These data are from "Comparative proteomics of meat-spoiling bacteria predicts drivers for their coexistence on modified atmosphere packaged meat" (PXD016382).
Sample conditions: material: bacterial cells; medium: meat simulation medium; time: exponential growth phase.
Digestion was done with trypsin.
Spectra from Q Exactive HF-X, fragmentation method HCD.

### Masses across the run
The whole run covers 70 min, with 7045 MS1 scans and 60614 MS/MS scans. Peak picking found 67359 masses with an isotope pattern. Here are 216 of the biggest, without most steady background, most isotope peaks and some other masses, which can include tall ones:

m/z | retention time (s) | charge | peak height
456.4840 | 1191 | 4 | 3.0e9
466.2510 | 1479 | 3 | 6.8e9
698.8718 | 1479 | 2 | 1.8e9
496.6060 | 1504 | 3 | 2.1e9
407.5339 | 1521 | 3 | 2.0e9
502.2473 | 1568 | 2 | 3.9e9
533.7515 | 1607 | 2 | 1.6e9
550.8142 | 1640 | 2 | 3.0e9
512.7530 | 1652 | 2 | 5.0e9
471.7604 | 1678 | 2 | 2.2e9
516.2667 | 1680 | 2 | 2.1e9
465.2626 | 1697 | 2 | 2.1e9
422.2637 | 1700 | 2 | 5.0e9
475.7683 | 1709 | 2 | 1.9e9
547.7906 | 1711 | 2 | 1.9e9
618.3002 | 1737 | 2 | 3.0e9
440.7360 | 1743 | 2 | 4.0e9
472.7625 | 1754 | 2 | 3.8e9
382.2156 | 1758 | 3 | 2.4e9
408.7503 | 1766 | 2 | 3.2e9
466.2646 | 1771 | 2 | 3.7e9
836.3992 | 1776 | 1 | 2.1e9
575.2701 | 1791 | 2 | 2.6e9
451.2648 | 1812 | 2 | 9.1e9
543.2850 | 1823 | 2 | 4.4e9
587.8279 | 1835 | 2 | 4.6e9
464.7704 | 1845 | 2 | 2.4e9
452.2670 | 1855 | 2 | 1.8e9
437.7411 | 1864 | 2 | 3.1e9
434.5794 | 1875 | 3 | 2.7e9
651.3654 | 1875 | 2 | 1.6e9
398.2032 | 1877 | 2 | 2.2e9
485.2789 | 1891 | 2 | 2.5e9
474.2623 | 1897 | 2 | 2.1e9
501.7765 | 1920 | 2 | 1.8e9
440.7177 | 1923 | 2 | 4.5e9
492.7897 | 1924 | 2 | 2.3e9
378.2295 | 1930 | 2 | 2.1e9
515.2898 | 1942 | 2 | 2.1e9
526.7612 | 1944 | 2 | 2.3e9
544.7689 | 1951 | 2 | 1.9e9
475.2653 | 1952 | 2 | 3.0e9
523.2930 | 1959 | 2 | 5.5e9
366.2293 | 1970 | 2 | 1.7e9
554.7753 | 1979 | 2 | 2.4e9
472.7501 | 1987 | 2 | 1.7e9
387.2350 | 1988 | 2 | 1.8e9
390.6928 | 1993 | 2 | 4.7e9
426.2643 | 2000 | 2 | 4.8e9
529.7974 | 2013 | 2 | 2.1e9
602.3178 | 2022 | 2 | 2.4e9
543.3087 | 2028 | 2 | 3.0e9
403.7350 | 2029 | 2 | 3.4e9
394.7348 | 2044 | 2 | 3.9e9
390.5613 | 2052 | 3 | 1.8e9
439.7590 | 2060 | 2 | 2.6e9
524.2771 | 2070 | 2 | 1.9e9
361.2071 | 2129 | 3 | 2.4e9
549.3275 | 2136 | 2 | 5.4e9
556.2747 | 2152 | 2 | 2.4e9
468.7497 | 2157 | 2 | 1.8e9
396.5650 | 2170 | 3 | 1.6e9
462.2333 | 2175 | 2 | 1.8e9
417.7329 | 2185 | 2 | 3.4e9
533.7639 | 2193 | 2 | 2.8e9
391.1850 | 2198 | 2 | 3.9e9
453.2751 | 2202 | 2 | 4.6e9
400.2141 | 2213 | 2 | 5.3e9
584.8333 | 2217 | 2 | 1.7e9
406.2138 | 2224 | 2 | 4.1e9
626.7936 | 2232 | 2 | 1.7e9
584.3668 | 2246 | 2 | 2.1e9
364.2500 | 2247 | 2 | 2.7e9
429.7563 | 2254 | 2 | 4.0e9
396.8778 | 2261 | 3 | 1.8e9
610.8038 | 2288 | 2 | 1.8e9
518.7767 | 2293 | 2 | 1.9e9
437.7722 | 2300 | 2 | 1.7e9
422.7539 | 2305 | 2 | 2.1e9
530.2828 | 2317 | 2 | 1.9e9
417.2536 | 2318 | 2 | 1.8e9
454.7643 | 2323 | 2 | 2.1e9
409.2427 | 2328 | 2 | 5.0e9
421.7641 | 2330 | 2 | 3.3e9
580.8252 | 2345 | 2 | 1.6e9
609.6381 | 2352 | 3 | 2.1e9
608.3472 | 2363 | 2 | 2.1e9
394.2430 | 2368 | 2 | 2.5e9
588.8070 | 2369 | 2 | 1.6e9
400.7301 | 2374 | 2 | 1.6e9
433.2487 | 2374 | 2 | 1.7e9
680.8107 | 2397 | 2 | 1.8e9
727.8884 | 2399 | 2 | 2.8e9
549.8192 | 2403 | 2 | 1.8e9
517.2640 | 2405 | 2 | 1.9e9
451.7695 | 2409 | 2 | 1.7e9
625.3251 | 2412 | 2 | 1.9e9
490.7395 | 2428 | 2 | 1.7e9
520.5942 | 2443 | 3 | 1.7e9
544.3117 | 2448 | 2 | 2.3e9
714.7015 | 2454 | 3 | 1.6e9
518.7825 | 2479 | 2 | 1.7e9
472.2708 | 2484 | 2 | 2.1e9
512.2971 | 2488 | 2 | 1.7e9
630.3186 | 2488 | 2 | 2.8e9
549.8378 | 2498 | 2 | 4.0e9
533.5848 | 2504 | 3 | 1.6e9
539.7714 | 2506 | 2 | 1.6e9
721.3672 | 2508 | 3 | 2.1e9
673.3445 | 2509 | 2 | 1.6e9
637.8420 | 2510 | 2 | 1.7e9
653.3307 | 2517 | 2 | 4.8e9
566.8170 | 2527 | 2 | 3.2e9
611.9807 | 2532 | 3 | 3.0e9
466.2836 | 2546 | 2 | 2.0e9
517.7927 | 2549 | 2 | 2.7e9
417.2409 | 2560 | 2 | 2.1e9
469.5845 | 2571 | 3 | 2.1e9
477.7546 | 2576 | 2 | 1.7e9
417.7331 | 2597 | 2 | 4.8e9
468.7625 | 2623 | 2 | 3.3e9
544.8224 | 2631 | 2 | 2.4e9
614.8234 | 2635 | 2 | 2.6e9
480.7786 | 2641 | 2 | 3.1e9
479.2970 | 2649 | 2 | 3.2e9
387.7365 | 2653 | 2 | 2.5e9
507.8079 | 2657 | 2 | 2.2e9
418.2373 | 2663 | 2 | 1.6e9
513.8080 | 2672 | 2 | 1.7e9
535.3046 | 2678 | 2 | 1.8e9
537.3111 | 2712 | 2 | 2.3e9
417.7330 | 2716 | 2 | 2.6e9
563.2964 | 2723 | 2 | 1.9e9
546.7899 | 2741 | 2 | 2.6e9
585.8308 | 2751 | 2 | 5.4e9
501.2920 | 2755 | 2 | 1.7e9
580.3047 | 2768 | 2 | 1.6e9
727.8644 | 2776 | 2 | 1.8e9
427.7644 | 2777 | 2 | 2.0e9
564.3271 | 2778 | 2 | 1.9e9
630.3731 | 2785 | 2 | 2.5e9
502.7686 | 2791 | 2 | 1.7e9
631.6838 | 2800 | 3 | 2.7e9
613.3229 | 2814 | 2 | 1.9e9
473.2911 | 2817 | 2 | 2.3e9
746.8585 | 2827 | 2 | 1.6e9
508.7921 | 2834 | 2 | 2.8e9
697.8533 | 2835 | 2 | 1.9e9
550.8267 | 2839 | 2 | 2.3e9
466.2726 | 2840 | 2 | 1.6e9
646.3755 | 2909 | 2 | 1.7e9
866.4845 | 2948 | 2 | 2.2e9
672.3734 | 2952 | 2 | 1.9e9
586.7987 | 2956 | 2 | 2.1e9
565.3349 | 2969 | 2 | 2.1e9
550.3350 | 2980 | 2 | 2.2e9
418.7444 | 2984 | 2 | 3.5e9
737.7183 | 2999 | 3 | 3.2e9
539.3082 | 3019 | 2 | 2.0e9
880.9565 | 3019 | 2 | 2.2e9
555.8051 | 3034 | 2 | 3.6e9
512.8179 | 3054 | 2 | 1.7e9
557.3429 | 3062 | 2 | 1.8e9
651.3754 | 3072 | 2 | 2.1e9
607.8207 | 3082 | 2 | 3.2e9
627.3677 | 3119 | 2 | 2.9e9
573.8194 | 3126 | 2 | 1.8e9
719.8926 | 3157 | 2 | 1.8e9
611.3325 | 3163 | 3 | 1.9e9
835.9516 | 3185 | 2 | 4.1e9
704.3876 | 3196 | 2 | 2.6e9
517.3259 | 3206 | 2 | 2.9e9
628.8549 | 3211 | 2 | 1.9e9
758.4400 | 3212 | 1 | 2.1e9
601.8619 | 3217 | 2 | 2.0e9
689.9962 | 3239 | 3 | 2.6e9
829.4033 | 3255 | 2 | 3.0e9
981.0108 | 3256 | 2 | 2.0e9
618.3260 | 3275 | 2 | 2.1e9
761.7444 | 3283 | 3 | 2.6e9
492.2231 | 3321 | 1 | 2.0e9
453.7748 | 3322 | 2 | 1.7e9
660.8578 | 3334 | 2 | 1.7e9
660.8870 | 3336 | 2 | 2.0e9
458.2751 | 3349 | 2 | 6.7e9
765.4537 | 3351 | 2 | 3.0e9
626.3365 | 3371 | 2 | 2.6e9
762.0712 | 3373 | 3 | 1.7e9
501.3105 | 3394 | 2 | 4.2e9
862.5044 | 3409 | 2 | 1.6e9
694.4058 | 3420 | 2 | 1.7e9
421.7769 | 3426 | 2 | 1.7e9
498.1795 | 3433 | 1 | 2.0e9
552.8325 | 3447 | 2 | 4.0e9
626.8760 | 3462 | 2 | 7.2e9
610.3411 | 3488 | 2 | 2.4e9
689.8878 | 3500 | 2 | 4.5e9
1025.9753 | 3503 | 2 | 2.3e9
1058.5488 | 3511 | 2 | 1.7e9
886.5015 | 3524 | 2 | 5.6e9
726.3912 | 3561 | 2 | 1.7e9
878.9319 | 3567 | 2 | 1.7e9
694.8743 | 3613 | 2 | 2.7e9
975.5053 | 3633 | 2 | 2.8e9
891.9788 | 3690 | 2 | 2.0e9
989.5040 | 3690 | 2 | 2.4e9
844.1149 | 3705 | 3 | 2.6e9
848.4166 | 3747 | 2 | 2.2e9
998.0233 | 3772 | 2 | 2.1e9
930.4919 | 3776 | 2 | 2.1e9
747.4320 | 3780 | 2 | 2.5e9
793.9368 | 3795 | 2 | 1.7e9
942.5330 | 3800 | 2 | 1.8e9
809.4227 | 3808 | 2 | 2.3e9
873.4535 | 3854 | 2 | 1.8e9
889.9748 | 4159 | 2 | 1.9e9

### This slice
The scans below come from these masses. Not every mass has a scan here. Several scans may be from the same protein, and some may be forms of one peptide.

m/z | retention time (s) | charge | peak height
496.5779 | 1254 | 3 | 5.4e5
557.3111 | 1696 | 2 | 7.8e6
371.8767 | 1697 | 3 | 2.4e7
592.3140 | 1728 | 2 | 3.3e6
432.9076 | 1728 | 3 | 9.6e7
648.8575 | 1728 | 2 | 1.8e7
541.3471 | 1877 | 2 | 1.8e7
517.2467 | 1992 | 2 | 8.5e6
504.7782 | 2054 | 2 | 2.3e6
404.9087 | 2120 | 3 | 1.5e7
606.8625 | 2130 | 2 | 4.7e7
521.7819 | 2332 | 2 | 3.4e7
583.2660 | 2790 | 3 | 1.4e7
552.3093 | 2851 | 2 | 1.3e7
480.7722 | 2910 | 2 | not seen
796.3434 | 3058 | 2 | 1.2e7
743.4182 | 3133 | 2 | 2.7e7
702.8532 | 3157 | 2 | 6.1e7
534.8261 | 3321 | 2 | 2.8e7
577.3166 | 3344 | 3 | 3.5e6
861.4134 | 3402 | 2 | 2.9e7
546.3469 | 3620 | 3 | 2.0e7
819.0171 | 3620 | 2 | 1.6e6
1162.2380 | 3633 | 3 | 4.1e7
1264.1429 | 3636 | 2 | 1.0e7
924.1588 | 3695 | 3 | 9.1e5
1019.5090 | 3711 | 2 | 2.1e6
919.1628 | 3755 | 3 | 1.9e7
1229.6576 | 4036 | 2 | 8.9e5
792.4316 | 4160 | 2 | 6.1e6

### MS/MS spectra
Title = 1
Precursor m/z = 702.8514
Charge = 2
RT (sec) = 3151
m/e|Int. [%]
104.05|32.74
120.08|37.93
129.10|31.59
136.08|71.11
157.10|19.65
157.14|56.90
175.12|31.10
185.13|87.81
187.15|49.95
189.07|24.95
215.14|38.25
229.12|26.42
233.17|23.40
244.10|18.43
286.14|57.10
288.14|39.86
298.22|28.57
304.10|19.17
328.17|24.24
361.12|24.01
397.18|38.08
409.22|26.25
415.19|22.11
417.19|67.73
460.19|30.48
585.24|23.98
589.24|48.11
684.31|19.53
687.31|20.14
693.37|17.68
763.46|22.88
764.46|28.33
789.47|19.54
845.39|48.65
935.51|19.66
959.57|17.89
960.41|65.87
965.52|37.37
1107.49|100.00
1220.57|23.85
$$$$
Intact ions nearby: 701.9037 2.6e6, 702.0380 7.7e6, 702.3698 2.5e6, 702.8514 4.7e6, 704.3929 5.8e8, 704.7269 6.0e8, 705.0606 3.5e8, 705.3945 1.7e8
Annotated peaks:
y1	175.12
y3	409.22
y5	687.31
y7	845.39
y8	960.41
y9	1107.49
y10	1220.57
b2	185.13
b3	298.22
a2	157.14
Imm-F	120.08
Imm-Y	136.08
Proposed sequence: ALIFDSAYDAYR, probability 0.99
Source protein: Elongation factor 4 (lepA, A0ABM9V0F5)

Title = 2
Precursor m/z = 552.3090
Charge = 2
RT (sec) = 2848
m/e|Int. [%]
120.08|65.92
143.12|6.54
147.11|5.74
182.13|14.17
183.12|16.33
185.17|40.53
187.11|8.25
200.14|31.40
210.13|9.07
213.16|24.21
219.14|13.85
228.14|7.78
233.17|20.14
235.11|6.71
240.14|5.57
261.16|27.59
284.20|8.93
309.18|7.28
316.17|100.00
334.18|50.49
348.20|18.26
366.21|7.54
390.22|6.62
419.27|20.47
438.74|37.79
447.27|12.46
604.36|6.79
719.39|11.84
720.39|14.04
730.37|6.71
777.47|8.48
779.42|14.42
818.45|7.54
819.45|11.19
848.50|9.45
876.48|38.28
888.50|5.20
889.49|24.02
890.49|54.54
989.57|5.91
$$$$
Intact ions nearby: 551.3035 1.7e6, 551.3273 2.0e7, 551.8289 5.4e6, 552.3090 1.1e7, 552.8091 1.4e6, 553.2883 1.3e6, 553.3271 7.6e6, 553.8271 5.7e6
Annotated peaks:
y1	147.11
y7	779.42
y7++	390.22
y8	876.48
y8++	438.74
b2	228.14
b2-H2O	210.13
a2	200.14
Imm-F	120.08
Proposed sequence: QVPPMFSAVK, probability 0.40; alternatively other, probability 0.60
Source protein: tRNA pseudouridine synthase B (truB, A0A9Q3XSH1), if the peptide is right

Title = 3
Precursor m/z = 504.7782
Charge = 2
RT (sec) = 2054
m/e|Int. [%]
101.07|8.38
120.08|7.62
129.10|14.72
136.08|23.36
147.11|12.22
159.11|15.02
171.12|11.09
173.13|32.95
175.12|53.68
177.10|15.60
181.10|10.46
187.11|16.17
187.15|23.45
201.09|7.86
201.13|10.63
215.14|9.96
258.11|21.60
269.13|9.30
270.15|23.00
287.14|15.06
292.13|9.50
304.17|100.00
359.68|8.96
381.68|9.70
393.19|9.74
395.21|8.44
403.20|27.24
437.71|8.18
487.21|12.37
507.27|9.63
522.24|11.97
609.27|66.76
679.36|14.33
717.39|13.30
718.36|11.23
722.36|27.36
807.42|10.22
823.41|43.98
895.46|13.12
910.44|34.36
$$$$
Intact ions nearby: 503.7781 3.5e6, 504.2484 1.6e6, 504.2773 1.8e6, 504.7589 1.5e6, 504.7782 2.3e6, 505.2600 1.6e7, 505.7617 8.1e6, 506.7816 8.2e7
Annotated peaks:
y1	147.11
y8	895.46
b2	171.12
Imm-Y	136.08
Proposed sequence: IGATIYENK, probability 0.90
Source protein: tRNA pseudouridine synthase B (truB, A0A9Q3XSH1)

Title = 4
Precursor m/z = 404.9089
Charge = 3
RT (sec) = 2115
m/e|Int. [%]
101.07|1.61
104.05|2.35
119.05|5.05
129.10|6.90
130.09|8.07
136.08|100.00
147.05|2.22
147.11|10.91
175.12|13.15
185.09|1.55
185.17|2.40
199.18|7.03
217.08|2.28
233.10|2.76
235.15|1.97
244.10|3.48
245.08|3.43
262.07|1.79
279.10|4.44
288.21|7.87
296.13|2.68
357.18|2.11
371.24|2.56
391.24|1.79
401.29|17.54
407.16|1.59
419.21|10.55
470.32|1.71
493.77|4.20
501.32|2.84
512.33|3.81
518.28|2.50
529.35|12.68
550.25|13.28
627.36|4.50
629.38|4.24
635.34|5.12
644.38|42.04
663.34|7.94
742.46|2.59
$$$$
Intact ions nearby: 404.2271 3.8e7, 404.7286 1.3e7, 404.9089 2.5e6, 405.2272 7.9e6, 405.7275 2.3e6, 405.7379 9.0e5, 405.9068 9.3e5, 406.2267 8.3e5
Annotated peaks:
y1	147.11
y4	501.32
y5	629.38
y6	742.46
y8++	493.77
y1-H2O	129.10
y1-NH3	130.09
a2	199.18
Imm-Q	101.07
Proposed sequence: LIDELQTRPK, probability 0.90
Source protein: tRNA pseudouridine synthase B (truB, A0A9Q3XSH1)

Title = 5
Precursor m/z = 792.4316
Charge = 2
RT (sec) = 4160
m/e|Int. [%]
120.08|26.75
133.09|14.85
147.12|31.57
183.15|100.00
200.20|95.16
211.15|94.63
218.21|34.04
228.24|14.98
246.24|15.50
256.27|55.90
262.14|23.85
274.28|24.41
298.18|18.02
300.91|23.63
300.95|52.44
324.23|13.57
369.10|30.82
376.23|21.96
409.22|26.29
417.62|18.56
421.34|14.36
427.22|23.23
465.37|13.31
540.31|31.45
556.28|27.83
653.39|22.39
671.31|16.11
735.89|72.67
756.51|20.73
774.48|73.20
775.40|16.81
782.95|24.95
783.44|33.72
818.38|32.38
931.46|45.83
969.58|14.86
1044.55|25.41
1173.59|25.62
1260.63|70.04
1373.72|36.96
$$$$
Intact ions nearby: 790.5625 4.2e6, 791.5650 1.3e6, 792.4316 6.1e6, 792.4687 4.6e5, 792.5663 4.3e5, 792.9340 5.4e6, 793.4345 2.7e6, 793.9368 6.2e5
Annotated peaks:
y1	147.12
y2	262.14
y3	409.22
y4	556.28
y5	671.31
y6	818.38
y7	931.46
y8	1044.55
y9	1173.59
y10	1260.63
y11	1373.72
y12++	735.89
b2	211.15
b3	324.23
b5	540.31
b6	653.39
a2	183.15
precursor-H2O++	783.44
int. PLS	298.18
int. PLSE	427.22
Imm-F	120.08
Proposed sequence: IPLSEIIFDFFDK, probability 0.99
Source protein: Elongation factor 4 (lepA, A0ABM9V0F5)

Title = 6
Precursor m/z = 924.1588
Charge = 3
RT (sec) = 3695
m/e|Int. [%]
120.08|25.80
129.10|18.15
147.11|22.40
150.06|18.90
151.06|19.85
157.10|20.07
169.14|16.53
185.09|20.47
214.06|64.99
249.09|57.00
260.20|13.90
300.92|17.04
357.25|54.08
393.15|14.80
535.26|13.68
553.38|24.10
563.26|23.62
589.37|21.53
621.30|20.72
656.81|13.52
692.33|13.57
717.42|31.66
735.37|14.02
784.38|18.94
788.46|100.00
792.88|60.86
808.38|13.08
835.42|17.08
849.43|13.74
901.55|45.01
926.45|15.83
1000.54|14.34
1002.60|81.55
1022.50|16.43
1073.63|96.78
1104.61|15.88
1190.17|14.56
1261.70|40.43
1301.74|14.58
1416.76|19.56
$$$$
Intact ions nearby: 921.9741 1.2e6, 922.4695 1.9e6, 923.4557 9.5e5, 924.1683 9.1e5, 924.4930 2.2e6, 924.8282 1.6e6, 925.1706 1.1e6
Annotated peaks:
y1	147.11
y2	260.20
y5	589.37
y6	717.42
y7	788.46
y8	901.55
y9	1002.60
y10	1073.63
y21++	1104.61
y25++	1261.70
b2	249.09
b4	393.15
b6	563.26
b13++	621.30
b15++	735.37
b16++	792.88
b17++	849.43
y1-H2O	129.10
b2-CH4SO	185.09
b16-NH3++	784.38
b19-H2O++	926.45
a6	535.26
Proposed sequence: TM(ox)GSGITIAHAANLDDIATIAQSELLK, probability 0.99
Source protein: tRNA pseudouridine synthase B (truB, A0A9Q3XSH1)

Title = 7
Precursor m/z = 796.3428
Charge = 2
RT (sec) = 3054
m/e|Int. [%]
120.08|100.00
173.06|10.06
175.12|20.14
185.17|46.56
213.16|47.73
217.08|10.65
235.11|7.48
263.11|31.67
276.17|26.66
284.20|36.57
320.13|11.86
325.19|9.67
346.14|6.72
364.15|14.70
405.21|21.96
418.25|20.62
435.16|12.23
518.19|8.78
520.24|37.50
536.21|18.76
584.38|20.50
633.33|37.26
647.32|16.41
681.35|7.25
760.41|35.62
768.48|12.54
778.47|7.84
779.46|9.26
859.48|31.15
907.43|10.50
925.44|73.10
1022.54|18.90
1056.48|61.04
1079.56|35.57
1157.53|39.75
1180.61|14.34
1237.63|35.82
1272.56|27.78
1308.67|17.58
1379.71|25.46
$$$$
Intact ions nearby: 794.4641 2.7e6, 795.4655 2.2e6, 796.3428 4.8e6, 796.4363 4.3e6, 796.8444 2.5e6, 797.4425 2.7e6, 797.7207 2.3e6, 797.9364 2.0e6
Annotated peaks:
y1	175.12
y2	276.17
y3	405.21
y4	520.24
y5	633.33
y7	925.44
y8	1056.48
y9	1157.53
y10	1272.56
b2	173.06
b3	320.13
b4	435.16
b5	536.21
y7-H2O	907.43
b5-H2O	518.19
int. DT	217.08
int. DF-CO	235.11
int. DF	263.11
int. FDT-H2O	346.14
int. FDT	364.15
Imm-F	120.08
Proposed sequence: GDFDTMEYLDETR, probability 0.99
Source protein: Elongation factor 4 (lepA, A0ABM9V0F5)
Probable second peptide in the scan: IVAAGTGYVLNDGSVR [z=2] - b2 213.16, b3 284.20, y4 418.25, y6 647.32, y7 760.41, y8 859.48, y9 1022.54, y10 1079.56, y11 1180.61, y12 1237.63, y13 1308.67, y14 1379.71

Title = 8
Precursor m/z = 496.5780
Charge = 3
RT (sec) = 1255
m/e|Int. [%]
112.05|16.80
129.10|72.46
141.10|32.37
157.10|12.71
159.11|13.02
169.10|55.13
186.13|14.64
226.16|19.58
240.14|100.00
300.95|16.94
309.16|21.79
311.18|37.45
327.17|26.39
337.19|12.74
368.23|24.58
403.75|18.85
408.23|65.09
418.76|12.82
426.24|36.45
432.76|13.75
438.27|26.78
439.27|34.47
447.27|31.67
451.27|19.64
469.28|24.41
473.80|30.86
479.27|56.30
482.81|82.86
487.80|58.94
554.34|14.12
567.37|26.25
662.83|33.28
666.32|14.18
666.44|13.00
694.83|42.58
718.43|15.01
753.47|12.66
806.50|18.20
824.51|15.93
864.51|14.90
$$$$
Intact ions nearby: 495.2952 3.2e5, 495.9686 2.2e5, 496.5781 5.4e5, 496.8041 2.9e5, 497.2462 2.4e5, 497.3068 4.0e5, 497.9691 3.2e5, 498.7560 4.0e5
Annotated peaks: none made
Proposed sequence: unidentified

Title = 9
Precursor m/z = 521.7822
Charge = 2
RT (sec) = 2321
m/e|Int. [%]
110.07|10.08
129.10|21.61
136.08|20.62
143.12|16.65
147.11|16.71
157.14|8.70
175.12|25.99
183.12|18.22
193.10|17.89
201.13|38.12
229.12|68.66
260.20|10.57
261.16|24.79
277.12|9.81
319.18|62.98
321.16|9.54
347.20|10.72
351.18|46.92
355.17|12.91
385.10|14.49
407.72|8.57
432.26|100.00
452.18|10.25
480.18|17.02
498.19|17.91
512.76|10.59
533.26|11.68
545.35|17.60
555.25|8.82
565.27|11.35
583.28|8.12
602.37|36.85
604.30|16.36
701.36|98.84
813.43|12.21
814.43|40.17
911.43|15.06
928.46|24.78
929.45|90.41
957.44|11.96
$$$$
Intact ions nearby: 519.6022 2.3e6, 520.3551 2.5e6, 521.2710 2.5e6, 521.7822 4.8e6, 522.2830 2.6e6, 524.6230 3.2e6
Annotated peaks:
y1	147.11
y3	347.20
y5	533.26
y6	604.30
y7	701.36
y7++	351.18
y8++	407.72
b2	229.12
y1-H2O	129.10
a2	201.13
int. PAAD	355.17
int. PAADAE	555.25
Proposed sequence: IDLPAADAEK, probability 0.99
Source protein: Elongation factor 4 (lepA, A0ABM9V0F5)

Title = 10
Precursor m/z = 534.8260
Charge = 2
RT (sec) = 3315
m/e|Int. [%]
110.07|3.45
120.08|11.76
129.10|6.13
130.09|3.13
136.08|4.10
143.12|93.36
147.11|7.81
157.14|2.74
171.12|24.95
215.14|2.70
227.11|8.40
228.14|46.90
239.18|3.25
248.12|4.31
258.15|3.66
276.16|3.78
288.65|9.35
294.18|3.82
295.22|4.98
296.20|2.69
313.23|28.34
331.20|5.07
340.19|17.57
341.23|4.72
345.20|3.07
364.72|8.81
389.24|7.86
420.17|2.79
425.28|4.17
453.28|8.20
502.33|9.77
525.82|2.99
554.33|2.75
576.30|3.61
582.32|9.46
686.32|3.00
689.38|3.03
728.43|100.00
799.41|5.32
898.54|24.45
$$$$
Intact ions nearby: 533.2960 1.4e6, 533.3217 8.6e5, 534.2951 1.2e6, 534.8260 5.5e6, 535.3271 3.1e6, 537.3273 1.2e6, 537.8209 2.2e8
Annotated peaks:
y1	147.11
y2	276.16
y3	389.24
y4	502.33
y6	728.43
y6++	364.72
y8	898.54
b2	171.12
b3	228.14
y1-H2O	129.10
y1-NH3	130.09
y2-H2O	258.15
a2	143.12
precursor-H2O++	525.82
int. PE	227.11
int. IPE	340.19
int. IPEL	453.28
int. PELLE	582.32
Proposed sequence: GIGIPELLEK, probability 0.99
Source protein: Elongation factor 4 (lepA, A0ABM9V0F5)

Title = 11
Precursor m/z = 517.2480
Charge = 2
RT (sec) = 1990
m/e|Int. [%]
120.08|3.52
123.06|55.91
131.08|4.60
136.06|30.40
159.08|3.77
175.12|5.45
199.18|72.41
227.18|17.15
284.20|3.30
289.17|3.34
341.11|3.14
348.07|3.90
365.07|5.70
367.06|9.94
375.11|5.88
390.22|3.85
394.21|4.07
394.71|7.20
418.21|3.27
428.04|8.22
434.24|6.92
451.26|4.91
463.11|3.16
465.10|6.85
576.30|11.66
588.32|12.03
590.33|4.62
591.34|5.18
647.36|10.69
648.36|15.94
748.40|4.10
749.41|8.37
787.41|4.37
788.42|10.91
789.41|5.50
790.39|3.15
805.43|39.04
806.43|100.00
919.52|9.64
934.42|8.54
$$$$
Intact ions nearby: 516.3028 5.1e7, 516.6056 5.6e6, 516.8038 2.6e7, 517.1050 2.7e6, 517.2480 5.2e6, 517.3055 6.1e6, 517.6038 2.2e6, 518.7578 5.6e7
Annotated peaks:
y1	175.12
y3	390.22
y4	576.30
y6	789.41
b3-H2O	341.11
Proposed sequence: EDNVWQSR, probability 0.90
Source protein: tRNA pseudouridine synthase B (truB, A0A9Q3XSH1)

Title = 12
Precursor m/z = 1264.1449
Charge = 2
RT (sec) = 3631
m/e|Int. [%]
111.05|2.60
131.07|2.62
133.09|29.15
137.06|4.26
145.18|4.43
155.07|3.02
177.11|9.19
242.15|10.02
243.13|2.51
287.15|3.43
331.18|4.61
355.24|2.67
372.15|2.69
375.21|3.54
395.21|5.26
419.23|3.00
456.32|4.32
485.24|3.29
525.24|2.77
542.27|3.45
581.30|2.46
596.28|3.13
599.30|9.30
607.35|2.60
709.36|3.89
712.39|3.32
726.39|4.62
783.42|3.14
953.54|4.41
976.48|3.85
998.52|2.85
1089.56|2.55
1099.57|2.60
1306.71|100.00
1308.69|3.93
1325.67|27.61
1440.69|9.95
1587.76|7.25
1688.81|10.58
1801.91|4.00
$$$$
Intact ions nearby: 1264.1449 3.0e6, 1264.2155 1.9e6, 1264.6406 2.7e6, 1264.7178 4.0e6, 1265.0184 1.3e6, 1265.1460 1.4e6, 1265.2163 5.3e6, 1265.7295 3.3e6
Annotated peaks:
y3	395.21
y5	599.30
y6	712.39
y7	783.42
y9	998.52
y10	1099.57
y12	1325.67
y13	1440.69
y14	1587.76
y15	1688.81
y16	1801.91
b2	242.15
b3	355.24
b7	726.39
b7-NH3	709.36
int. NDAA	372.15
int. LGFG	375.21
Proposed sequence: LQLNDAALTFDPETSQALGFGYR, probability 0.99
Source protein: Elongation factor 4 (lepA, A0ABM9V0F5)

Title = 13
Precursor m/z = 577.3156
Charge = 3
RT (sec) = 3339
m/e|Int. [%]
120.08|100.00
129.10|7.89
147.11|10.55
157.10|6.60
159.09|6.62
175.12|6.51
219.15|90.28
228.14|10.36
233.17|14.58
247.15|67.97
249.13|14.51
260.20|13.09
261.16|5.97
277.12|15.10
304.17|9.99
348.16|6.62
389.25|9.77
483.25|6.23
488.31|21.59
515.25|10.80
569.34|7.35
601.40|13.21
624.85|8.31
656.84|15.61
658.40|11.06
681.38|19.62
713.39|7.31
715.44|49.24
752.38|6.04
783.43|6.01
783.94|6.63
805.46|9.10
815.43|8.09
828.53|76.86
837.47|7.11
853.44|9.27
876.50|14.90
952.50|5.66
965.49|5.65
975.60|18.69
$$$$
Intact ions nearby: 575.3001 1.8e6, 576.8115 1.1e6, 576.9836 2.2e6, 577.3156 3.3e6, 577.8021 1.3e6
Annotated peaks:
y1	175.12
y8++	515.25
y11++	656.84
y14++	815.43
b2	157.10
b3	304.17
b13++	713.39
y8-CH4SO	965.49
y8-CH4SO++	483.25
y11-CH4SO++	624.85
y14-CH4SO++	783.43
a2	129.10
Imm-F	120.08
y14-CH4SO++ 13C	783.94
Proposed sequence: VGFLGLLHM(ox)DVVQER via the M+1 peak, probability 0.70; alternatively other, probability 0.30
Source protein: Elongation factor 4 (lepA, A0ABM9V0F5), if the peptide is right

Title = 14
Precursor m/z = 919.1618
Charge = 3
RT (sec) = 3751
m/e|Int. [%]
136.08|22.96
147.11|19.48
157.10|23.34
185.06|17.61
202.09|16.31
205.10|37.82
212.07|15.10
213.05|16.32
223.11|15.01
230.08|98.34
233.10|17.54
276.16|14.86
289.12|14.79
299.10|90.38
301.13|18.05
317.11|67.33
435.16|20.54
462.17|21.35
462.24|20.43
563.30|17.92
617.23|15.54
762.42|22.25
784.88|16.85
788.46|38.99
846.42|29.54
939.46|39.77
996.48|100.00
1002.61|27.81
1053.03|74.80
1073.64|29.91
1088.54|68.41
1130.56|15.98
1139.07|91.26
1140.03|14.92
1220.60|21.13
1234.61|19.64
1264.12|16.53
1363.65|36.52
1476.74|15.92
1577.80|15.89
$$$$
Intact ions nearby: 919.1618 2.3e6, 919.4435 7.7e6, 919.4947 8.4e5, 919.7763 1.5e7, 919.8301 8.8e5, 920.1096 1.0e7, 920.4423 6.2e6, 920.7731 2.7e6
Annotated peaks:
y1	147.11
y7	788.46
y10	1073.64
b2	233.10
b16++	784.88
a2	205.10
Proposed sequence: TMGSGITIAHAANLDDIATIAQSELLK via the M+1 peak, probability 0.60; alternatively other, probability 0.40
Source protein: tRNA pseudouridine synthase B (truB, A0A9Q3XSH1), if the peptide is right

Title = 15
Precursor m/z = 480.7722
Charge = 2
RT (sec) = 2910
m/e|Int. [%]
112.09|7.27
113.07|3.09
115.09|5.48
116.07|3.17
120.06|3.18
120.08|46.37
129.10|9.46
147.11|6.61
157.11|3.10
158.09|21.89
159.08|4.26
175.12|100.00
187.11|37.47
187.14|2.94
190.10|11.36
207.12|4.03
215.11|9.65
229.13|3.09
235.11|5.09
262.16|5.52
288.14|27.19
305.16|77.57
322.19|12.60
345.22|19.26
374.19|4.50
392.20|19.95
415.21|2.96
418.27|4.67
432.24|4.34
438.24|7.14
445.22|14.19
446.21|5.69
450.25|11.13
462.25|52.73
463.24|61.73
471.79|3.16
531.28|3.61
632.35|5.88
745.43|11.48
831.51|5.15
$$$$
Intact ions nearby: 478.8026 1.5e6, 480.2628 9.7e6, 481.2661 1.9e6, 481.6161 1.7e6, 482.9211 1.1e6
Annotated peaks:
y1	147.11
y3	345.22
y5	632.35
y6	745.43
b2	215.11
y1-H2O	129.10
a2	187.11
Proposed sequence: DVLTWPTK via the M+1 peak, probability 0.80; alternatively other, probability 0.20
Source protein: tRNA pseudouridine synthase B (truB, A0A9Q3XSH1), if the peptide is right

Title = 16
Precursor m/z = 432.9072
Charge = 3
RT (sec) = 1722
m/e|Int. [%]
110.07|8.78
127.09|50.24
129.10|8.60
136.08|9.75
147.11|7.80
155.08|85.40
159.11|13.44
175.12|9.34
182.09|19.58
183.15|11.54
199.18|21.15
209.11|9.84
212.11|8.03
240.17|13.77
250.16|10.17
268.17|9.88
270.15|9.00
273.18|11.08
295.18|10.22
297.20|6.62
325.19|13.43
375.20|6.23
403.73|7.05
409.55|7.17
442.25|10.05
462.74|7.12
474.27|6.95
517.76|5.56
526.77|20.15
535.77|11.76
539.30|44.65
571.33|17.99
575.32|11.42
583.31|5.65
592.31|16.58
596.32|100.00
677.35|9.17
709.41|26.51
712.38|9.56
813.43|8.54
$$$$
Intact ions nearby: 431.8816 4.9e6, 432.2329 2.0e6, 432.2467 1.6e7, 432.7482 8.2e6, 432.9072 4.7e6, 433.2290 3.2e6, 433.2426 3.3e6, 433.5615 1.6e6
Annotated peaks:
y1	175.12
y3	375.20
y4	474.27
y5	575.32
y6	712.38
y7	813.43
y9++	535.77
y10++	592.31
y8-NH3++	462.74
y9-H2O++	526.77
y10-H2O++	583.31
a2	199.18
Imm-H	110.07
Proposed sequence: ILEQTHTVAER, probability 0.99
Source protein: Elongation factor 4 (lepA, A0ABM9V0F5)

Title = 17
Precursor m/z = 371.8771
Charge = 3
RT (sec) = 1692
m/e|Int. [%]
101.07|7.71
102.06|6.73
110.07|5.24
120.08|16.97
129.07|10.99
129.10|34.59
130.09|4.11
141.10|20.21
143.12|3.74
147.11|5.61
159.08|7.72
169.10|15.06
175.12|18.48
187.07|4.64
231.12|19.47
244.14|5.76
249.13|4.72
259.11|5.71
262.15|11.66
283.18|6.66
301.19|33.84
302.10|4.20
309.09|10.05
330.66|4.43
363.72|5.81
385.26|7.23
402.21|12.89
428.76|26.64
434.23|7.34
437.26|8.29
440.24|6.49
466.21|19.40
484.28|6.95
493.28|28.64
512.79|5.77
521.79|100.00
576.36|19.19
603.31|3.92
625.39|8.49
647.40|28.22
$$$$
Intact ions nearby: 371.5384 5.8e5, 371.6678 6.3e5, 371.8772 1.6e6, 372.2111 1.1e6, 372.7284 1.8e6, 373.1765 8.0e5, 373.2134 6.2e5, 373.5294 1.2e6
Annotated peaks:
y1	175.12
y3	385.26
y7++	428.76
y8++	493.28
y9++	521.79
b2	129.07
y5-NH3	625.39
y8-H2O++	484.28
y9-H2O++	512.79
a2	101.07
int. GED	302.10
Imm-E	102.06
Proposed sequence: AGEDVTRPIR, probability 0.99
Source protein: tRNA pseudouridine synthase B (truB, A0A9Q3XSH1)

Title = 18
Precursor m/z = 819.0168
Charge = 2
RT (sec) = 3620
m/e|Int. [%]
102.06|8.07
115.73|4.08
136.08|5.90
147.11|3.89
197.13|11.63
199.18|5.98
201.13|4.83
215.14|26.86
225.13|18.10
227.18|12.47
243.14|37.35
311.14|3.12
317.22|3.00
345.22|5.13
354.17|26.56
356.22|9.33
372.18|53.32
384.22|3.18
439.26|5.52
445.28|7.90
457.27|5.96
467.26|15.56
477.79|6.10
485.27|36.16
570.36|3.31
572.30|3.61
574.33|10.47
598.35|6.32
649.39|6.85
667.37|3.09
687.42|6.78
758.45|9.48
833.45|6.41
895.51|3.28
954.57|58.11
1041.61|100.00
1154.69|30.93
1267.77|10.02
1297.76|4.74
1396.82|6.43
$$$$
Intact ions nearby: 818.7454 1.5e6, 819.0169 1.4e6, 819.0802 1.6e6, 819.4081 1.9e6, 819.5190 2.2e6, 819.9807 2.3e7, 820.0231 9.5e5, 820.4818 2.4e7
Annotated peaks:
y1	147.11
y3	345.22
y11	1297.76
y11++	649.39
b2	227.18
a2	199.18
Proposed sequence: LIIPIKDVLTWPTK, probability 0.90
Source protein: tRNA pseudouridine synthase B (truB, A0A9Q3XSH1)

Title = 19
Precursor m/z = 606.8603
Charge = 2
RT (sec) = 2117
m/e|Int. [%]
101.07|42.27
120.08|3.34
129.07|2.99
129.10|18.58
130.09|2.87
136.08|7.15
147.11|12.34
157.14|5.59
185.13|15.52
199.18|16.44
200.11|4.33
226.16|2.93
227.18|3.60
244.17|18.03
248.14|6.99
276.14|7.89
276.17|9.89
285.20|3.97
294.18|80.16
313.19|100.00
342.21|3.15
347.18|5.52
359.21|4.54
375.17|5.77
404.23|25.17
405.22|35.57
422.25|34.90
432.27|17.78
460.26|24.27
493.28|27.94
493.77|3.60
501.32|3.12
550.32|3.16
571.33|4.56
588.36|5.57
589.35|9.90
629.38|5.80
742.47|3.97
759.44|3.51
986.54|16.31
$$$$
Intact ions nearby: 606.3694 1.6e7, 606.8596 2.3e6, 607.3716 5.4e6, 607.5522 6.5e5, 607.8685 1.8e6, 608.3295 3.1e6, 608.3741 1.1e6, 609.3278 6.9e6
The same neutral mass as scan 4, in a different charge state and at about the same time. Shared peaks include that scan's y1, y4, y5, y6 and y8++.
Annotated peaks:
y1	147.11
y2	244.17
y4	501.32
y5	629.38
y6	742.47
y8	986.54
y8++	493.77
y9++	550.32
b2	227.18
b3	342.21
y1-H2O	129.10
y1-NH3	130.09
y2-H2O	226.16
a2	199.18
Imm-Q	101.07
Proposed sequence: LIDELQTRPK, probability 0.99
Source protein: tRNA pseudouridine synthase B (truB, A0A9Q3XSH1)

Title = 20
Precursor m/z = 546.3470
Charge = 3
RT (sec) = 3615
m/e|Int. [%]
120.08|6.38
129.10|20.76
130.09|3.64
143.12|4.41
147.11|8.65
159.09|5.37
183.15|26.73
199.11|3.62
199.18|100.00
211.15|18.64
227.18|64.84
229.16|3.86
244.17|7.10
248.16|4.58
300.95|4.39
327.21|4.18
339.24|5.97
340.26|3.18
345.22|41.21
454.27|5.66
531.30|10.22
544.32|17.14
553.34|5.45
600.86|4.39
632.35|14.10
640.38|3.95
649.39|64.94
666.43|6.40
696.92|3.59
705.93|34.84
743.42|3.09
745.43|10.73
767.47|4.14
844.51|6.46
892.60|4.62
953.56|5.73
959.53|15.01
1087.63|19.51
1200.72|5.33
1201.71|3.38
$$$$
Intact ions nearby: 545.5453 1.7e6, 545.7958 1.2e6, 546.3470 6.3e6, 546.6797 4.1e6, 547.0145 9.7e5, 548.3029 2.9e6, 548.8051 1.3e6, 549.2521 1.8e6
The same neutral mass as scan 18, in a different charge state and at about the same time. Recurring here: that scan's b2, y1, y3 and y11++.
Annotated peaks:
y1	147.11
y2	248.16
y3	345.22
y4	531.30
y5	632.35
y6	745.43
y7	844.51
y8	959.53
y9	1087.63
y9++	544.32
y10	1200.72
y10++	600.86
y11++	649.39
y12++	705.93
b2	227.18
b3	340.26
b8	892.60
y1-H2O	129.10
y1-NH3	130.09
y3-H2O	327.21
y11-H2O++	640.38
y12-H2O++	696.92
a2	199.18
int. IP-CO	183.15
int. PT	199.11
int. IP	211.15
int. PIK	339.24
int. PIKD	454.27
int. PIKDV	553.34
int. PIKDVL	666.43
Imm-W	159.09
Proposed sequence: LIIPIKDVLTWPTK, probability 0.99
Source protein: tRNA pseudouridine synthase B (truB, A0A9Q3XSH1)

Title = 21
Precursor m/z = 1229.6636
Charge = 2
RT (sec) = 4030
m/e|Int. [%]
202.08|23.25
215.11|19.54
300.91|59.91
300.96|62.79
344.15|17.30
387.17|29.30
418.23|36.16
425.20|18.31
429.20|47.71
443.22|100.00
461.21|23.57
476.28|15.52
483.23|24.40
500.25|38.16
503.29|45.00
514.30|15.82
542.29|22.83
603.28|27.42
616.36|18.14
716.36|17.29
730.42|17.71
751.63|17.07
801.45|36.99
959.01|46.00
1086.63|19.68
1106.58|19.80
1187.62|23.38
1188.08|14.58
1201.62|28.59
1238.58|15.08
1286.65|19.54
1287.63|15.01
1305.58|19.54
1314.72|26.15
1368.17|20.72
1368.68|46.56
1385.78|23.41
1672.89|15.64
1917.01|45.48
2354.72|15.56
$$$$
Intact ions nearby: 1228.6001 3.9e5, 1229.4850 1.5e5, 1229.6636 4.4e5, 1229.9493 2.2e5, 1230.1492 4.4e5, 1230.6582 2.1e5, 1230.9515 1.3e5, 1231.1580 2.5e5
Annotated peaks:
y5	503.29
y7	730.42
y8	801.45
y11	1086.63
y13	1314.72
y14	1385.78
y17	1672.89
y19	1917.01
y19++	959.01
b2	215.11
b4	443.22
b5	542.29
b4-H2O	425.20
int. DID	344.15
int. PFTDAA	603.28
Proposed sequence: VDIDVPFTDAAIDTAIANLN(deam)GAIK, probability 0.85; alternatively other, probability 0.15
Source protein: tRNA pseudouridine synthase B (truB, A0A9Q3XSH1)

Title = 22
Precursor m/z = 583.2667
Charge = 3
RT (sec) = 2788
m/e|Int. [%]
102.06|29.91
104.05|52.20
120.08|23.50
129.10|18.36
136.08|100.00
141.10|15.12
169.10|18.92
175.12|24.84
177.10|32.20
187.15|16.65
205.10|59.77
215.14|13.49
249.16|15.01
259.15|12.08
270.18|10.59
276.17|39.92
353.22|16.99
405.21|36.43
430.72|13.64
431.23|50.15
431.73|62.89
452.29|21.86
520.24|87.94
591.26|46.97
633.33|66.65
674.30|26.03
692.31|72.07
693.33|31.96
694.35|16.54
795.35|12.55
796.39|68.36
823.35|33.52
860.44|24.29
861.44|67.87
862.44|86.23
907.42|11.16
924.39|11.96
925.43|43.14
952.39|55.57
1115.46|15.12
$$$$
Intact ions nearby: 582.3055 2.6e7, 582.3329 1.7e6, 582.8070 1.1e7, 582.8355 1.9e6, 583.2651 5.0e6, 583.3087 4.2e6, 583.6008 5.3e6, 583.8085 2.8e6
Relative to scan 7, this peptide measures about 156.11 Da heavier. The peaks in common include scan 7's y1, y2, y3, y4, y5 and y7. Moved by the same mass: that scan's b4 to 591.26 (b5 here), b5 to 692.31 (b6 here).
Annotated peaks:
y1	175.12
y2	276.17
y3	405.21
y4	520.24
y5	633.33
y6	796.39
y7	925.43
b5	591.26
b6	692.31
b7	823.35
b8	952.39
b9	1115.46
y2-NH3	259.15
y7-H2O	907.42
b6-H2O	674.30
a7	795.35
a8	924.39
Imm-E	102.06
Imm-M	104.05
Imm-F	120.08
Imm-Y	136.08
Proposed sequence: RGDFDTMEYLDETR, probability 0.99
Source protein: Elongation factor 4 (lepA, A0ABM9V0F5)

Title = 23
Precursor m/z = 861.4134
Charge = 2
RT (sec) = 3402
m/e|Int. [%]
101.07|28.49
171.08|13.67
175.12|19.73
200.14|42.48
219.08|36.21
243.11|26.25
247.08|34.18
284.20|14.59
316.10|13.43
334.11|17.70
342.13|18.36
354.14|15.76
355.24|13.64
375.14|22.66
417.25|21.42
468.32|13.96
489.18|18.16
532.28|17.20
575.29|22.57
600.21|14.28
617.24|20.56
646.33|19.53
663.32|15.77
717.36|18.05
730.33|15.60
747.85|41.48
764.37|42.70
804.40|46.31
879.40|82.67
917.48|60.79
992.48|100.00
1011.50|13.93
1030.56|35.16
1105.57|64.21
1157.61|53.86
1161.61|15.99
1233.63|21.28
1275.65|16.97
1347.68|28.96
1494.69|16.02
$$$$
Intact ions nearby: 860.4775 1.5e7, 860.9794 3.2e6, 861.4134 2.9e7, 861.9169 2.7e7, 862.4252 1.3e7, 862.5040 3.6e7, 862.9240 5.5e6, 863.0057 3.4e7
Annotated peaks:
y1	175.12
y3	417.25
y4	532.28
y5	663.32
y6	764.37
y7	879.40
y8	992.48
y9	1105.57
y10	1233.63
y11	1347.68
b2	247.08
b3	375.14
b4	489.18
b5	617.24
b6	730.33
b5-NH3	600.21
a2	219.08
int. QN	243.11
int. QLL	355.24
Imm-Q	101.07
Proposed sequence: DMQNQLLDTMDLER, probability 0.90
Source protein: Elongation factor 4 (lepA, A0ABM9V0F5)
Probable second peptide in the scan: MDSLNMILSAAGQQDK [z=2] - b3 334.11, y5 575.29, y6 646.33, y7 717.36, y8 804.40, y9 917.48, y10 1030.56, y11 1161.61, y12 1275.65

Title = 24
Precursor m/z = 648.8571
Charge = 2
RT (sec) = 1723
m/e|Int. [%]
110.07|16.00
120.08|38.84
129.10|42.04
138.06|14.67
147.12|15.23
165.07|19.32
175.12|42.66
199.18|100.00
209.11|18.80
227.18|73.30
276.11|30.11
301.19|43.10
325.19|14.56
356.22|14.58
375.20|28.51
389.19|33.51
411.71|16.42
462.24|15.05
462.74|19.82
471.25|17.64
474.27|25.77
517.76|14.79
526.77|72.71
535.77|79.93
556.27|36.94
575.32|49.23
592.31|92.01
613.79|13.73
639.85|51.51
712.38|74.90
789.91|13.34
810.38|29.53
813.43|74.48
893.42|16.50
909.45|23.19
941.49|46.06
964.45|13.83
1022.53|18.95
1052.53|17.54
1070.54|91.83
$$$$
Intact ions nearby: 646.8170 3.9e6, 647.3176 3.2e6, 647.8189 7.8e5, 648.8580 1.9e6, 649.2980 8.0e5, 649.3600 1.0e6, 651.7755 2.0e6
The same neutral mass as scan 16, in a different charge state and at about the same time. The peaks in common include scan 16's y1, y3, y4, y5, y6, y7, y9++ and y10++.
Annotated peaks:
y1	175.12
y3	375.20
y4	474.27
y5	575.32
y6	712.38
y7	813.43
y8	941.49
y8++	471.25
y9	1070.54
y9++	535.77
y10++	592.31
b2	227.18
b3	356.22
y8-H2O++	462.24
y8-NH3++	462.74
y9-H2O	1052.53
y9-H2O++	526.77
a2	199.18
precursor-H2O++	639.85
Imm-H	110.07
Proposed sequence: ILEQTHTVAER, probability 0.99
Source protein: Elongation factor 4 (lepA, A0ABM9V0F5)
Probable second peptide in the scan: M(ox)QLVTASEM(ox)QK [z=2] - y1 147.12, b2 276.11, b3 389.19, y7 810.38, y8 909.45, y9 1022.53

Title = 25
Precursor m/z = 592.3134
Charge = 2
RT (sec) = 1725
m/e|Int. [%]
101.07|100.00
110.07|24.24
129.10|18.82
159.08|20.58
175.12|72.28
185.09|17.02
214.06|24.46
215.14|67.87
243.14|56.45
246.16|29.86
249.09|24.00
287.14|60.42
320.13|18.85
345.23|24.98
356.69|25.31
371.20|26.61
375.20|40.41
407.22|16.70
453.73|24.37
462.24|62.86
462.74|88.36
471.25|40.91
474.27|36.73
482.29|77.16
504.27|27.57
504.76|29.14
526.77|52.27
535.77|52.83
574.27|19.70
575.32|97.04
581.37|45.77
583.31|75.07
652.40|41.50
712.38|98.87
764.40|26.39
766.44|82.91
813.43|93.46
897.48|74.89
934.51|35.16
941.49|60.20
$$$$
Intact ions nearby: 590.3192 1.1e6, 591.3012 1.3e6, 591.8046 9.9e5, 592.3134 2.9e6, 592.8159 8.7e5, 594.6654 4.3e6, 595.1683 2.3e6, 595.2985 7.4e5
Against scan 24, the neutral mass is about 113.09 Da lighter. The two peak together, so the shorter may have broken off the longer in the ion source. The peaks in common include scan 24's y3, y4, y5, y6, y7, y8, y8++ and y9++. Moved by the same mass: that scan's b3 to 243.14 (b2 here).
Annotated peaks:
y1	175.12
y3	375.20
y4	474.27
y5	575.32
y6	712.38
y6++	356.69
y7	813.43
y7++	407.22
y8	941.49
y8++	471.25
y9++	535.77
b2	243.14
b3	371.20
y2-NH3	287.14
y8-H2O++	462.24
y8-NH3++	462.74
y9-H2O++	526.77
a2	215.14
precursor-H2O++	583.31
Imm-Q	101.07
Imm-H	110.07
Proposed sequence: LEQTHTVAER, probability 0.99
Source protein: Elongation factor 4 (lepA, A0ABM9V0F5)

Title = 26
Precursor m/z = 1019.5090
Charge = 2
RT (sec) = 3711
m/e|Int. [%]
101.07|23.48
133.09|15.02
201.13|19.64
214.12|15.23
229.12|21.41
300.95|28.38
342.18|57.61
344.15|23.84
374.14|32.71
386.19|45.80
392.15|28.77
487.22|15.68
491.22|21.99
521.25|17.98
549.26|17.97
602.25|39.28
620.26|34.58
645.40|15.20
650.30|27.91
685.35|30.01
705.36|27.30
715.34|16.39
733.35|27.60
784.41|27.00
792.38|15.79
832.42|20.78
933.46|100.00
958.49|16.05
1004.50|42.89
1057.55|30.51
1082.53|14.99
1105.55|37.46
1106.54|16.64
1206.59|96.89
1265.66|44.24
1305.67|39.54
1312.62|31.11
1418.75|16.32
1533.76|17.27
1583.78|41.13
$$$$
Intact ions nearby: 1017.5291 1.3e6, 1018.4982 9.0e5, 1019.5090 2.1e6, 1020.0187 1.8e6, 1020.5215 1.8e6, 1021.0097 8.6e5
Annotated peaks:
y3	386.19
y4	549.26
y5	650.30
y9	1004.50
y11	1206.59
y12	1305.67
y13	1418.75
b3	392.15
b5	620.26
b6	733.35
b7	832.42
b8	933.46
b10	1105.55
b3-H2O	374.14
b4-H2O	487.22
b5-H2O	602.25
b6-H2O	715.34
int. VT	201.13
int. DL	229.12
int. DLD	344.15
int. FDLD	491.22
Proposed sequence: EFDLDLVTTAPSVTYHVM, probability 0.99
Source protein: Elongation factor 4 (lepA, A0ABM9V0F5)

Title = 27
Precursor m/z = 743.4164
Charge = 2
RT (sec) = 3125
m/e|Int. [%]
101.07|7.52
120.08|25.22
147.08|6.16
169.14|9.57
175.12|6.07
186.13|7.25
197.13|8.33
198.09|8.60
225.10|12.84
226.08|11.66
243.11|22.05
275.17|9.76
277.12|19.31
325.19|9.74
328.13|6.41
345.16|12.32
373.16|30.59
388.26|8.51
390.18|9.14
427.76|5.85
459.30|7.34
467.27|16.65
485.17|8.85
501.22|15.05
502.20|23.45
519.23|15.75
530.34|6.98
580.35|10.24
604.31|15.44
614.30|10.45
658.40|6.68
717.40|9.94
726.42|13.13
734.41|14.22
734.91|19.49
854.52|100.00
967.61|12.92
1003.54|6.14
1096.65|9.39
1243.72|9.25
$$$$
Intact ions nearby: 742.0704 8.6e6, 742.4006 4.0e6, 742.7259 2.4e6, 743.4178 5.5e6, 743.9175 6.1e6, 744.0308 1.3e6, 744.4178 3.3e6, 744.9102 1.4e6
Annotated peaks:
y3	275.17
y4	388.26
y5	459.30
y6	530.34
y7	658.40
y9	854.52
y9++	427.76
y10	967.61
y11	1096.65
y12	1243.72
b2	243.11
b4	519.23
b2-H2O	225.10
b2-NH3	226.08
b3-NH3	373.16
b4-H2O	501.22
b4-NH3	502.20
b5-H2O	614.30
a1	101.07
precursor-H2O++	734.41
int. PV-CO	169.14
int. PV	197.13
int. FE	277.12
int. PVQ	325.19
int. PVQAA	467.27
int. PVQAAI	580.35
Imm-F	120.08
precursor-H2O++ 13C	734.91
Proposed sequence: QNFEIPVQAAIGAK, probability 0.99
Source protein: Elongation factor 4 (lepA, A0ABM9V0F5)

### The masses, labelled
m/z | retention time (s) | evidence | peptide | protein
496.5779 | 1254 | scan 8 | no label | -
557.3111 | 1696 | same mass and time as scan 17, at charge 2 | AGEDVTRPIR | truB
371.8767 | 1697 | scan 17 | AGEDVTRPIR | truB
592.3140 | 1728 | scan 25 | LEQTHTVAER | lepA
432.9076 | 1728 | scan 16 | ILEQTHTVAER | lepA
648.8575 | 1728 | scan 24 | ILEQTHTVAER | lepA
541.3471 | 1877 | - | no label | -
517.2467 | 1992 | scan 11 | EDNVWQSR | truB
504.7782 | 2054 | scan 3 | IGATIYENK | truB
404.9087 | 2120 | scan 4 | LIDELQTRPK | truB
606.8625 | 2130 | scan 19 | LIDELQTRPK | truB
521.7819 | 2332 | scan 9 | IDLPAADAEK | lepA
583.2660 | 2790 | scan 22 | RGDFDTMEYLDETR | lepA
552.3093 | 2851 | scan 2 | QVPPMFSAVK (only a guess) | truB, if the peptide is right
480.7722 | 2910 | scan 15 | DVLTWPTK via the M+1 peak (uncertain) | truB, if the peptide is right
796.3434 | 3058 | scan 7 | GDFDTMEYLDETR | lepA
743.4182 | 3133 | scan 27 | QNFEIPVQAAIGAK | lepA
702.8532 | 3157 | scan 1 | ALIFDSAYDAYR | lepA
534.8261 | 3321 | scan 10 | GIGIPELLEK | lepA
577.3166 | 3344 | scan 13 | VGFLGLLHM(ox)DVVQER via the M+1 peak (uncertain) | lepA, if the peptide is right
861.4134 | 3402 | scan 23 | DMQNQLLDTMDLER | lepA
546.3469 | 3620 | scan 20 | LIIPIKDVLTWPTK | truB
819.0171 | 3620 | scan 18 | LIIPIKDVLTWPTK | truB
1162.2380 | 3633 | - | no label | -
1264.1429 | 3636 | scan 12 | LQLNDAALTFDPETSQALGFGYR | lepA
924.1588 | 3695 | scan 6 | TM(ox)GSGITIAHAANLDDIATIAQSELLK | truB
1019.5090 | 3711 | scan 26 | EFDLDLVTTAPSVTYHVM | lepA
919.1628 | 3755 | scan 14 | TMGSGITIAHAANLDDIATIAQSELLK via the M+1 peak (uncertain) | truB, if the peptide is right
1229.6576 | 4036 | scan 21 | VDIDVPFTDAAIDTAIANLN(deam)GAIK | truB
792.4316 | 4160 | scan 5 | IPLSEIIFDFFDK | lepA

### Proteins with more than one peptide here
- Scans 1, 5, 7, 9, 10, 12, 16, 22, 23, 24, 25, 26 and 27: 12 peptides of Elongation factor 4 (lepA, A0ABM9V0F5). These scans cover residues 41-65, 150-159, 183-192, 210-221, 334-356, 375-392, 443-456, 463-475 and 540-553 of its 622 residues. Scan 13 may belong here too.
- Scans 3, 4, 6, 11, 17, 18, 19, 20 and 21: 7 peptides of tRNA pseudouridine synthase B (truB, A0A9Q3XSH1). These scans cover residues 61-70, 95-118, 140-149, 159-167, 206-246 and 289-296 of its 302 residues. Scans 2, 14 and 15 may belong here too.